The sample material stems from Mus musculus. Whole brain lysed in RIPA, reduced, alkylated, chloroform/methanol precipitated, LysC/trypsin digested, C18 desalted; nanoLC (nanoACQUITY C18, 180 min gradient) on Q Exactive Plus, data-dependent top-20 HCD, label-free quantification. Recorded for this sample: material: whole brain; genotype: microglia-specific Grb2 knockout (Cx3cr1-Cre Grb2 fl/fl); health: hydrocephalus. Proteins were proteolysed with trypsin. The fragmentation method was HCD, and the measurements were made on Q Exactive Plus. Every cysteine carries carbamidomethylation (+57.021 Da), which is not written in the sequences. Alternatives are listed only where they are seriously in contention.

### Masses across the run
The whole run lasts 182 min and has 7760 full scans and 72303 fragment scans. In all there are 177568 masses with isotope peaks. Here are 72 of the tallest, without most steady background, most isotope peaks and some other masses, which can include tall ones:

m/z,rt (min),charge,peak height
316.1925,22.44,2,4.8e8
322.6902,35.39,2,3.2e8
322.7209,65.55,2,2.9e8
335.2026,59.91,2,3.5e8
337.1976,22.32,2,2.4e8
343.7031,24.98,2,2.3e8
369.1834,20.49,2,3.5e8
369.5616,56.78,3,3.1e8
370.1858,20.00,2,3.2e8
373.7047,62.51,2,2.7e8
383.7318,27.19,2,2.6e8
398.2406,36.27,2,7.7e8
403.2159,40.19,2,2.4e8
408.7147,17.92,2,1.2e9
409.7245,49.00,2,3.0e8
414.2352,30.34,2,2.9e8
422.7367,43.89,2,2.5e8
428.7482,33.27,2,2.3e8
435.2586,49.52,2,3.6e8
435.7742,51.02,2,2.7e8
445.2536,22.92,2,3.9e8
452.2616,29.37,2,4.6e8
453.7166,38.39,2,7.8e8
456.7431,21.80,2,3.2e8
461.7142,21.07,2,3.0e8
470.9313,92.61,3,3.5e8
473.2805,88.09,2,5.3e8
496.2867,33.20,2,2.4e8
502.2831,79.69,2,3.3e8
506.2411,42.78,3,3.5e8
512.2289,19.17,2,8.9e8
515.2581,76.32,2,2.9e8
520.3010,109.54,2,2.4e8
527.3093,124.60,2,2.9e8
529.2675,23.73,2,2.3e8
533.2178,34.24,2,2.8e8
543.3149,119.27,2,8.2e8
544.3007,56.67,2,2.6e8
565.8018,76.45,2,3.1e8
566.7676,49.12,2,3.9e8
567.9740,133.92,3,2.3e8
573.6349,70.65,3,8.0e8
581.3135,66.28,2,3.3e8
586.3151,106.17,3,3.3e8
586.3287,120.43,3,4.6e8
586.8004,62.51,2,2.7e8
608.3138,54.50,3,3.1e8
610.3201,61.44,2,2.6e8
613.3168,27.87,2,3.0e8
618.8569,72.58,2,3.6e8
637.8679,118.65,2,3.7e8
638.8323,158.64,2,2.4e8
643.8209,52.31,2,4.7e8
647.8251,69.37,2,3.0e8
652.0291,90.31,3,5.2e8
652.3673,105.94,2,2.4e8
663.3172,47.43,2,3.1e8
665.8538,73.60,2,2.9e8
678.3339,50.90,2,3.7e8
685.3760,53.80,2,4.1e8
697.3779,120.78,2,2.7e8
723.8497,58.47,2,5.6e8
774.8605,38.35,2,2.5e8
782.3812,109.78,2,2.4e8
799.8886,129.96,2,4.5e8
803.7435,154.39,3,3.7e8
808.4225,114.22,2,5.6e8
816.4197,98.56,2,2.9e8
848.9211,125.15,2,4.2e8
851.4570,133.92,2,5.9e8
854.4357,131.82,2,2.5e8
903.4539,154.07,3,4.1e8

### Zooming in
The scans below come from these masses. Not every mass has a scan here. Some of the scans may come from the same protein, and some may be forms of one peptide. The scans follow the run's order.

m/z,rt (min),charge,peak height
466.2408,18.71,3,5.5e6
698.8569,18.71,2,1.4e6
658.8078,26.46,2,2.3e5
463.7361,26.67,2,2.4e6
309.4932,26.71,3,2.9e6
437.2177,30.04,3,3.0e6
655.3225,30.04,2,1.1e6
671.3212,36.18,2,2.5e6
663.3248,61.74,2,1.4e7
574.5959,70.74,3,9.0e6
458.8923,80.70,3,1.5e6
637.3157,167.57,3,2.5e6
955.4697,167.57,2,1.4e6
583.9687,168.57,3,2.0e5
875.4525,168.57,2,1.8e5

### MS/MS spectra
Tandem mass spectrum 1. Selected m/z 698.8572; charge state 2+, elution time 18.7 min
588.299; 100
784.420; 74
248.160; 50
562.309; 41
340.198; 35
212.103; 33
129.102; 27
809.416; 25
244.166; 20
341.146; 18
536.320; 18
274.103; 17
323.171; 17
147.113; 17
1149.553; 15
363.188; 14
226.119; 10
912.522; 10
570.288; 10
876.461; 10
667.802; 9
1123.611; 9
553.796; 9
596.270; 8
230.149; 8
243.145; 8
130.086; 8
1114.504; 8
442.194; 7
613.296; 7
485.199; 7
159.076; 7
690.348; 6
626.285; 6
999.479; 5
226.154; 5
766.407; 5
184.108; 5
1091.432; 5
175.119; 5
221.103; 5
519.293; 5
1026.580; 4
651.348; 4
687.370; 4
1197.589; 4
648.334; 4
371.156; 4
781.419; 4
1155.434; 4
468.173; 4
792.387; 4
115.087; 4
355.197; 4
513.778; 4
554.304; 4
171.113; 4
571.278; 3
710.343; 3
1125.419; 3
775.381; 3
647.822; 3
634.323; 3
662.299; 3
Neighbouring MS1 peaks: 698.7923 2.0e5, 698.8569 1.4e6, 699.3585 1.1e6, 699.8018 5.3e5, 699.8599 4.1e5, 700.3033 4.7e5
Peak labels:
m/z 147.113: y1 +K
m/z 248.160: y2 +T
m/z 363.188: y3 +D
m/z 588.299: y5 +PQ
m/z 687.370: y6 +V
m/z 784.420: y7 +P
m/z 912.522: y8 +K
m/z 513.778: y9^2 +N
m/z 1123.611: y10 +P
m/z 562.309: y10^2
m/z 648.334: y12^2 +GD
m/z 159.076: b2 +TG
m/z 274.103: b3 +D
m/z 371.156: b4 +P
m/z 485.199: b5 +N
m/z 613.296: b6 +K
m/z 710.343: b7 +P
m/z 809.416: b8 +V
m/z 1149.553: b11 +PQD
m/z 129.102: y1-H2O
m/z 130.086: y1-NH3
m/z 230.149: y2-H2O
m/z 570.288: y5-H2O
m/z 766.407: y7-H2O
m/z 553.796: y10-NH3^2
m/z 468.173: b5-NH3
m/z 596.270: b6-NH3
m/z 792.387: b8-NH3
m/z 781.419: a8
m/z 690.348: precursor-NH3^2
m/z 184.108: internal PN-CO
m/z 212.103: internal PN
m/z 226.119: internal PQ
m/z 226.154: internal KP
m/z 243.145: internal NK
m/z 340.198: internal PNK
m/z 341.146: internal PQD
m/z 442.194: internal PQDT
m/z 536.320: internal PNKPV
Top candidate: TGDPNKPVPQDTK
Confidence: confident, 99%
Lower-ranked matches: none
Source protein: Neuroligin-3 (Nlgn3, Q8BYM5)
Probably mixed in: M(+15.99)HDSHLSSDEPK, charge 2, m/z 699.80; its peaks: y2 244.166, y6 662.299, y7 775.381, y9 999.479, y10 1114.504, b10 1155.434

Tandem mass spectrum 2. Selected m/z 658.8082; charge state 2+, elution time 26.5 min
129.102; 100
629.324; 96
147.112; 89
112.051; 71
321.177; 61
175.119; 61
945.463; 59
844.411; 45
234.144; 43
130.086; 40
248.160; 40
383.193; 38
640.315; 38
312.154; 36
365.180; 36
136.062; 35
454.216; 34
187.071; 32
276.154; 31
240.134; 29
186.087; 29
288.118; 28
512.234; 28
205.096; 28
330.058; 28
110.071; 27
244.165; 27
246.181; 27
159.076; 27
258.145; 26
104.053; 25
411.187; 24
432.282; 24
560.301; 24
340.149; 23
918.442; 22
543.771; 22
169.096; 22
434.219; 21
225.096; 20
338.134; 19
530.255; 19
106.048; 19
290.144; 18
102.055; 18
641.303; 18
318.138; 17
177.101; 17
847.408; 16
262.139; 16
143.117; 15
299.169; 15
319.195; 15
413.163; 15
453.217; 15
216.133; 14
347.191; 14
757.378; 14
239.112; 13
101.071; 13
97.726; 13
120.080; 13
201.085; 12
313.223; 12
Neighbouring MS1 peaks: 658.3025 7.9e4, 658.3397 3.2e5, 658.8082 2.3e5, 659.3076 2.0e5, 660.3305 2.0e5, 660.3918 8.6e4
Peak labels:
m/z 175.119: y1 +R
m/z 290.144: y2 +D
m/z 629.324: y5 +PLE
m/z 757.378: y6 +Q
m/z 844.411: y7 +S
m/z 945.463: y8 +T
m/z 187.071: b2 +GE
m/z 159.076: a2
m/z 101.071: Q immonium
m/z 102.055: E immonium
Top candidate: GEGQTSQPLEDR
Confidence: confident, 99%
Lower-ranked matches: none
Source protein: Pleckstrin homology domain-containing family M member 2 (Plekhm2, Z4YJW6)

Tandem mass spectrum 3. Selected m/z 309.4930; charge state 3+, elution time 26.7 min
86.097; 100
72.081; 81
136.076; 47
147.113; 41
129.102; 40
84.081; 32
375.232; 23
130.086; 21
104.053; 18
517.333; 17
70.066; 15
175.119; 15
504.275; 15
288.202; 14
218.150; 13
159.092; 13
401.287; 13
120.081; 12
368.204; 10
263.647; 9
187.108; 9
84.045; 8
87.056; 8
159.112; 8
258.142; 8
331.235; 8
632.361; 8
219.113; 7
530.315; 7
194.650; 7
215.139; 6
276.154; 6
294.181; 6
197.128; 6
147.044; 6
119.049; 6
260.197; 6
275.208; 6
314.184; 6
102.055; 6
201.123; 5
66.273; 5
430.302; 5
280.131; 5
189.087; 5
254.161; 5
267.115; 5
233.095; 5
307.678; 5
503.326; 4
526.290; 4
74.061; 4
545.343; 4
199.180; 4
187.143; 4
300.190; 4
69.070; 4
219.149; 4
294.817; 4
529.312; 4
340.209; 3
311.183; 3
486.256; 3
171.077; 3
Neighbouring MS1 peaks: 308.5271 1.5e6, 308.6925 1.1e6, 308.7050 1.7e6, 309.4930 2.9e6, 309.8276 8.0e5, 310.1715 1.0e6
Peak labels:
m/z 147.113: y1 +K
m/z 74.061: y1^2
m/z 275.208: y2 +K
m/z 194.650: y3^2 +L
m/z 632.361: y5 +ED
m/z 129.102: y1-H2O
m/z 130.086: y1-NH3
m/z 307.678: y5-H2O^2
m/z 267.115: a2
m/z 486.256: internal EDLK
m/z 84.045: E-H2O immonium
m/z 84.081: K-NH3 immonium
m/z 86.097: L/I immonium
m/z 102.055: E immonium
m/z 104.053: M immonium
m/z 136.076: Y immonium
Top candidate: YMEDLKK
Confidence: probable, 90%
Lower-ranked matches: KYMEDLK, unlikely, 5%
Source protein: Glucose 1,6-bisphosphate synthase (Pgm2l1, Q8CAA7)

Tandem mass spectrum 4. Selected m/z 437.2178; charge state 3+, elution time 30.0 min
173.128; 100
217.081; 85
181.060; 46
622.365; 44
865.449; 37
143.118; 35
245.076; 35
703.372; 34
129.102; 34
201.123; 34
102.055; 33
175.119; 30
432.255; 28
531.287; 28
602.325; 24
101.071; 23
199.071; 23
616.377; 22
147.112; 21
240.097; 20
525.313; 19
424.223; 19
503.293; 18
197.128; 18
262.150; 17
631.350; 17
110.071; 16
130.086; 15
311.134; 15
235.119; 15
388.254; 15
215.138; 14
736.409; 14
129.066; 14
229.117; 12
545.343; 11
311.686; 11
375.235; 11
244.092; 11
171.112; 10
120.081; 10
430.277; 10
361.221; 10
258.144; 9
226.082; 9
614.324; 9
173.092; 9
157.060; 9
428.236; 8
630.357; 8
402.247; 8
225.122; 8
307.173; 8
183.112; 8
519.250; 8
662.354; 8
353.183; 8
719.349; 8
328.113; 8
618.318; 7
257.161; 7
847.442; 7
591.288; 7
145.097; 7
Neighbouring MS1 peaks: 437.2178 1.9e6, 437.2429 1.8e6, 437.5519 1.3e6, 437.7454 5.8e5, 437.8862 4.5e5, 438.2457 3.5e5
Peak labels:
m/z 147.112: y1 +K
m/z 388.254: y3 +LQ
m/z 525.313: y4 +H
m/z 622.365: y5 +P
m/z 311.686: y5^2
m/z 736.409: y6 +N
m/z 865.449: y7 +E
m/z 245.076: b2 +DE
m/z 129.102: y1-H2O
m/z 130.086: y1-NH3
m/z 257.161: y2-H2O
m/z 258.144: y2-NH3
m/z 847.442: y7-H2O
m/z 424.223: y7-H2O^2
m/z 328.113: b3-H2O
m/z 217.081: a2
m/z 101.071: Q immonium
m/z 102.055: E immonium
m/z 110.071: H immonium
Top candidate: DETVENPHLQK
Confidence: confident, 99%
Lower-ranked matches: none
Source protein: Protein SCAI (Scai, Q8C8N2)
Probably mixed in: EQALAVSR, charge 2, m/z 437.24; its peaks: y1 175.119, y2 262.150, y3 361.221, y4 432.255, y5 545.343, y6 616.377

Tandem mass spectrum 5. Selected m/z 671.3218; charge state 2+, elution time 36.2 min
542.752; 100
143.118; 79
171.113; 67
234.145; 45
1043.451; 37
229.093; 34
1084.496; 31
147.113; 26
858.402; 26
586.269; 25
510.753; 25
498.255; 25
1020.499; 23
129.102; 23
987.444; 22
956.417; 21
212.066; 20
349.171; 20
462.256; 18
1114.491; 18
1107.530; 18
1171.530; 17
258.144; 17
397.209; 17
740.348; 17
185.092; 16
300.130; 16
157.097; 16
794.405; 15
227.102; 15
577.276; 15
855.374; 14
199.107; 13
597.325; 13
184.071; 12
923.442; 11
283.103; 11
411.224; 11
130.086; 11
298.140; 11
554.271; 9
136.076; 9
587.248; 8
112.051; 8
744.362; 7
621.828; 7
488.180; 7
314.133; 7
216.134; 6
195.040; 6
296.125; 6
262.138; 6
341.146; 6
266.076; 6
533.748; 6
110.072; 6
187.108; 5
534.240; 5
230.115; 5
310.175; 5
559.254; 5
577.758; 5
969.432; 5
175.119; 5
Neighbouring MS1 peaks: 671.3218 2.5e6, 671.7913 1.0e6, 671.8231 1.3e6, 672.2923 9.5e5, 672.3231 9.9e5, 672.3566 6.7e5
Peak labels:
m/z 147.113: y1 +K
m/z 234.145: y2 +S
m/z 397.209: y3 +Y
m/z 498.255: y4 +T
m/z 597.325: y5 +V
m/z 744.362: y6 +M(+15.99)
m/z 858.402: y7 +N
m/z 987.444: y8 +E
m/z 1084.496: y9 +P
m/z 542.752: y9^2
m/z 1171.530: y10 +S
m/z 586.269: y10^2
m/z 171.113: b2 +AV
m/z 258.144: b3 +S
m/z 129.102: y1-H2O
m/z 130.086: y1-NH3
m/z 216.134: y2-H2O
m/z 794.405: y7-CH4SO
m/z 923.442: y8-CH4SO
m/z 969.432: y8-H2O
m/z 1020.499: y9-CH4SO
m/z 510.753: y9-CH4SO^2
m/z 533.748: y9-H2O^2
m/z 534.240: y9-NH3^2
m/z 1107.530: y10-CH4SO
m/z 554.271: y10-CH4SO^2
m/z 577.758: y10-NH3^2
m/z 143.118: a2
m/z 157.097: internal SP-CO
m/z 185.092: internal SP
m/z 187.108: internal VS
m/z 199.107: internal PE-CO
m/z 227.102: internal PE
m/z 296.125: internal SPE-H2O
m/z 314.133: internal SPE
m/z 341.146: internal PEN
m/z 488.180: internal PENM(+15.99)
m/z 587.248: internal PENM(+15.99)V
m/z 136.076: Y immonium
Top candidate: AVSPENM(+15.99)VTYSK
Confidence: confident, 99%
Lower-ranked matches: none
Source protein: OX-2 membrane glycoprotein (Cd200, O54901)
Probably mixed in: NNASTDYDLSDK, charge 2, m/z 671.79; its peaks: b2 229.093, y2 262.138, b3 300.130, y3 349.171, y4 462.256, y6 740.348, y7 855.374, y8 956.417, y9 1043.451, y10 1114.491

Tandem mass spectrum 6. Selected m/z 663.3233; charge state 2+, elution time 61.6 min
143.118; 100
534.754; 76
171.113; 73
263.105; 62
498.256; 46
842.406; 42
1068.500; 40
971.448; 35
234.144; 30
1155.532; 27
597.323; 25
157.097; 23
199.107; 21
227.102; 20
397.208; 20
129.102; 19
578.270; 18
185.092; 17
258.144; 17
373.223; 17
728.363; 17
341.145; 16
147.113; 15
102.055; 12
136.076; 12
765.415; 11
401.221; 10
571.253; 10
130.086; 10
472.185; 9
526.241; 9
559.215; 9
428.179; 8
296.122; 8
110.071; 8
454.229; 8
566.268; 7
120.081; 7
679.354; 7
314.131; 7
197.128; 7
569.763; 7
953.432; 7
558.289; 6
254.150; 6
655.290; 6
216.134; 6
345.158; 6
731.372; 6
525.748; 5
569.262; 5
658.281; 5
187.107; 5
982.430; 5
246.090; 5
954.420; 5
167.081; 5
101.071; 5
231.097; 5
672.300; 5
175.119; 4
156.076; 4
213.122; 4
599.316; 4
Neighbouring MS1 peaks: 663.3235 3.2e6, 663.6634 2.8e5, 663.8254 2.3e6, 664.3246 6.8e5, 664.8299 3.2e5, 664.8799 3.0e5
Relative to scan 5, the neutral mass is about 16.00 Da lighter. Recurring here: scan 5's b2, b3, y1, y2, y3, y4 and y5. Moved by the same mass, divided by the ion's charge: that scan's y6 to 728.363, y7 to 842.406, y8 to 971.448, y9 to 1068.500, y9^2 to 534.754.
Peak labels:
m/z 147.113: y1 +K
m/z 234.144: y2 +S
m/z 397.208: y3 +Y
m/z 498.256: y4 +T
m/z 597.323: y5 +V
m/z 728.363: y6 +M
m/z 842.406: y7 +N
m/z 971.448: y8 +E
m/z 1068.500: y9 +P
m/z 534.754: y9^2
m/z 1155.532: y10 +S
m/z 578.270: y10^2
m/z 171.113: b2 +AV
m/z 258.144: b3 +S
m/z 129.102: y1-H2O
m/z 130.086: y1-NH3
m/z 216.134: y2-H2O
m/z 953.432: y8-H2O
m/z 954.420: y8-NH3
m/z 525.748: y9-H2O^2
m/z 526.241: y9-NH3^2
m/z 569.262: y10-H2O^2
m/z 143.118: a2
m/z 157.097: internal SP-CO
m/z 167.081: internal SP-H2O
m/z 185.092: internal SP
m/z 187.107: internal VS
m/z 199.107: internal PE-CO
m/z 227.102: internal PE
m/z 246.090: internal NM
m/z 341.145: internal PEN
m/z 345.158: internal NMV
m/z 428.179: internal SPEN
m/z 472.185: internal PENM
m/z 571.253: internal PENMV
m/z 672.300: internal PENMVT
m/z 102.055: E immonium
m/z 136.076: Y immonium
m/z 569.763: y10-H2O^2 iso1
Top candidate: AVSPENMVTYSK
Confidence: confident, 99%
Lower-ranked matches: none
Source protein: OX-2 membrane glycoprotein (Cd200, O54901)

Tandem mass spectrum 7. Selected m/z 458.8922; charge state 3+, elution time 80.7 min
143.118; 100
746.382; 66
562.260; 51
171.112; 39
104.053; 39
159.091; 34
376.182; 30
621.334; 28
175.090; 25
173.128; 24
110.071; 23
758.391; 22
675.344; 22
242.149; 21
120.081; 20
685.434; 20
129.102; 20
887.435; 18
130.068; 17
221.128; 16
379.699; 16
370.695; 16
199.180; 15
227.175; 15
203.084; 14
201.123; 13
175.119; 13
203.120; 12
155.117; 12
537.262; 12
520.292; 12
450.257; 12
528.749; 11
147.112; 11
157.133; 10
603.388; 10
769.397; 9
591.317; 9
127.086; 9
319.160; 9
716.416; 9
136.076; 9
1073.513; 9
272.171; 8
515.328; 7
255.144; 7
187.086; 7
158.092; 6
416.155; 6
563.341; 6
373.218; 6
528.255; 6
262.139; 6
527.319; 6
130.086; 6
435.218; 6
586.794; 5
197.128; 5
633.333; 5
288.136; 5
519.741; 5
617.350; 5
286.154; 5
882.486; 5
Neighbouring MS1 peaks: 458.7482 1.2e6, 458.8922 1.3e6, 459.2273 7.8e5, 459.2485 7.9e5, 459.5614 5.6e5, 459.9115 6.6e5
Peak labels:
m/z 147.112: y1 +K
m/z 262.139: y2 +D
m/z 201.123: b2 +TV
m/z 129.102: y1-H2O
m/z 130.086: y1-NH3
m/z 173.128: a2
m/z 120.081: F immonium
m/z 136.076: Y immonium
Top candidate: TVTDFCYLLDK
Confidence: probable, 90%
Lower-ranked matches: none
Source protein: Protein SCAI (Scai, Q8C8N2)

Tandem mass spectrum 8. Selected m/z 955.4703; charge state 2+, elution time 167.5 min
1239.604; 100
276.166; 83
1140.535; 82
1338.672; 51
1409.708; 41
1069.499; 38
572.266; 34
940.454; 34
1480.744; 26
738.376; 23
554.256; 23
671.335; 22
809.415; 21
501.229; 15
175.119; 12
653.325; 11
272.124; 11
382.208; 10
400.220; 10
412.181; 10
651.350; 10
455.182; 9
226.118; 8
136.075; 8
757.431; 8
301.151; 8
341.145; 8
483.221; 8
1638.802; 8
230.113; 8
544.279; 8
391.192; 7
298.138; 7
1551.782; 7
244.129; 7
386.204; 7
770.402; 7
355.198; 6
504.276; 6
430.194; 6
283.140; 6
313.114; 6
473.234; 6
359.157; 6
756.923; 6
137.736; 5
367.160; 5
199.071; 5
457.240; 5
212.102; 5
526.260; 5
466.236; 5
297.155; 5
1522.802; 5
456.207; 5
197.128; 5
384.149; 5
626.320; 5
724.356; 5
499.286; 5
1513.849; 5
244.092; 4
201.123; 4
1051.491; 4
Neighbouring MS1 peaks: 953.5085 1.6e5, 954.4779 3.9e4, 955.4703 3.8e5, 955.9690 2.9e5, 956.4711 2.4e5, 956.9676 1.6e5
Peak labels:
m/z 175.119: y1 +R
m/z 276.166: y2 +T
m/z 391.192: y3 +D
m/z 504.276: y4 +L
m/z 651.350: y5 +F
m/z 738.376: y6 +S
m/z 809.415: y7 +A
m/z 940.454: y8 +M
m/z 1069.499: y9 +E
m/z 1140.535: y10 +A
m/z 1239.604: y11 +V
m/z 1338.672: y12 +V
m/z 1409.708: y13 +A
m/z 1480.744: y14 +A
m/z 1551.782: y15 +A
m/z 1638.802: y16 +S
m/z 272.124: b3 +DGV
m/z 359.157: b4 +S
m/z 430.194: b5 +A
m/z 501.229: b6 +A
m/z 572.266: b7 +A
m/z 671.335: b8 +V
m/z 770.402: b9 +V
m/z 1051.491: y9-H2O
m/z 341.145: b4-H2O
m/z 412.181: b5-H2O
m/z 483.221: b6-H2O
m/z 554.256: b7-H2O
m/z 653.325: b8-H2O
m/z 244.129: a3
m/z 473.234: a6
m/z 212.102: internal SAA-H2O
m/z 230.113: internal SAA
m/z 301.151: internal SAAA
Top candidate: DGVSAAAVVAEMASFLDTR
Confidence: confident, 99%
Lower-ranked matches: none
Source protein: Glucose 1,6-bisphosphate synthase (Pgm2l1, Q8CAA7)

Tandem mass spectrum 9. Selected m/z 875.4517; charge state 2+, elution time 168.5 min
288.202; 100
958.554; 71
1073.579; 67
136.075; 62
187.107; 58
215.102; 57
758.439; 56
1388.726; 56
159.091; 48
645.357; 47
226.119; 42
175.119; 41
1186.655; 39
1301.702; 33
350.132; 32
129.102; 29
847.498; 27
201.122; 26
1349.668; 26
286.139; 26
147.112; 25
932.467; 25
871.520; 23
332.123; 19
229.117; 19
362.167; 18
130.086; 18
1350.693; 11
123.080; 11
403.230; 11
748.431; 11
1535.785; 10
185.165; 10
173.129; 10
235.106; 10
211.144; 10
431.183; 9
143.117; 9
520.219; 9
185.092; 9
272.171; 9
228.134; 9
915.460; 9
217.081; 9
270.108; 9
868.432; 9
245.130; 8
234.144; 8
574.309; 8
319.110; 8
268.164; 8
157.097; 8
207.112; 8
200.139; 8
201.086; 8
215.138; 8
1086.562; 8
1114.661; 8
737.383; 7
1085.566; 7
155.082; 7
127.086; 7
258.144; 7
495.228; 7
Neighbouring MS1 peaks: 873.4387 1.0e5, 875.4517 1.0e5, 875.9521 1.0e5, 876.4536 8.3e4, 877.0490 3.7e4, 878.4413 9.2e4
Peak labels:
m/z 175.119: y1 +R
m/z 288.202: y2 +L
m/z 403.230: y3 +D
m/z 645.357: y5 +EL
m/z 758.439: y6 +I
m/z 871.520: y7 +L
m/z 958.554: y8 +S
m/z 1073.579: y9 +D
m/z 1186.655: y10 +L
m/z 1301.702: y11 +D
m/z 1388.726: y12 +S
m/z 1535.785: y13 +F
m/z 215.102: b2 +DV
m/z 362.167: b3 +F
m/z 187.107: a2
m/z 173.129: internal SL-CO
m/z 201.122: internal SL
m/z 207.112: internal FS-CO
m/z 229.117: internal DL
m/z 235.106: internal FS
m/z 332.123: internal FSD-H2O
m/z 350.132: internal FSD
Top candidate: DVFSDLDSLIELDLR
Confidence: confident, 99%
Lower-ranked matches: none
Source protein: Isoform 2 of Leucine-rich repeat LGI family member 2 (Lgi2, Q8K4Z0-2)

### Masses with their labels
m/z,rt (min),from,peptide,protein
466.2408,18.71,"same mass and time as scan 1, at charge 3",TGDPNKPVPQDTK,Nlgn3
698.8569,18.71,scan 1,TGDPNKPVPQDTK,Nlgn3
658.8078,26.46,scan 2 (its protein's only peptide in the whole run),GEGQTSQPLEDR,Plekhm2 (rests on one peptide)
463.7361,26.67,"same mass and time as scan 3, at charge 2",YMEDLKK,Pgm2l1
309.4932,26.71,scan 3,YMEDLKK,Pgm2l1
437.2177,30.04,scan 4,DETVENPHLQK,Scai
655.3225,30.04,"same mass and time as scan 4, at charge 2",DETVENPHLQK,Scai
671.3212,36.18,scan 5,AVSPENM(+15.99)VTYSK,Cd200
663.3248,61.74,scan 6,AVSPENMVTYSK,Cd200
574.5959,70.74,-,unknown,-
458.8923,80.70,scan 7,TVTDFCYLLDK,Scai
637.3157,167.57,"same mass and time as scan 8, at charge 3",DGVSAAAVVAEMASFLDTR,Pgm2l1
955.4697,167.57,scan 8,DGVSAAAVVAEMASFLDTR,Pgm2l1
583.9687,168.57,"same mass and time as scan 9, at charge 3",DVFSDLDSLIELDLR,Lgi2
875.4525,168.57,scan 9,DVFSDLDSLIELDLR,Lgi2

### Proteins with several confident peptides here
- Scans 3 and 8: 2 peptides of Glucose 1,6-bisphosphate synthase (Pgm2l1, Q8CAA7). These scans cover residues 239-245 and 448-466 of its 621 residues.
- Scans 4 and 7: 2 peptides of Protein SCAI (Scai, Q8C8N2). These scans cover residues 58-68 and 573-583 of its 606 residues.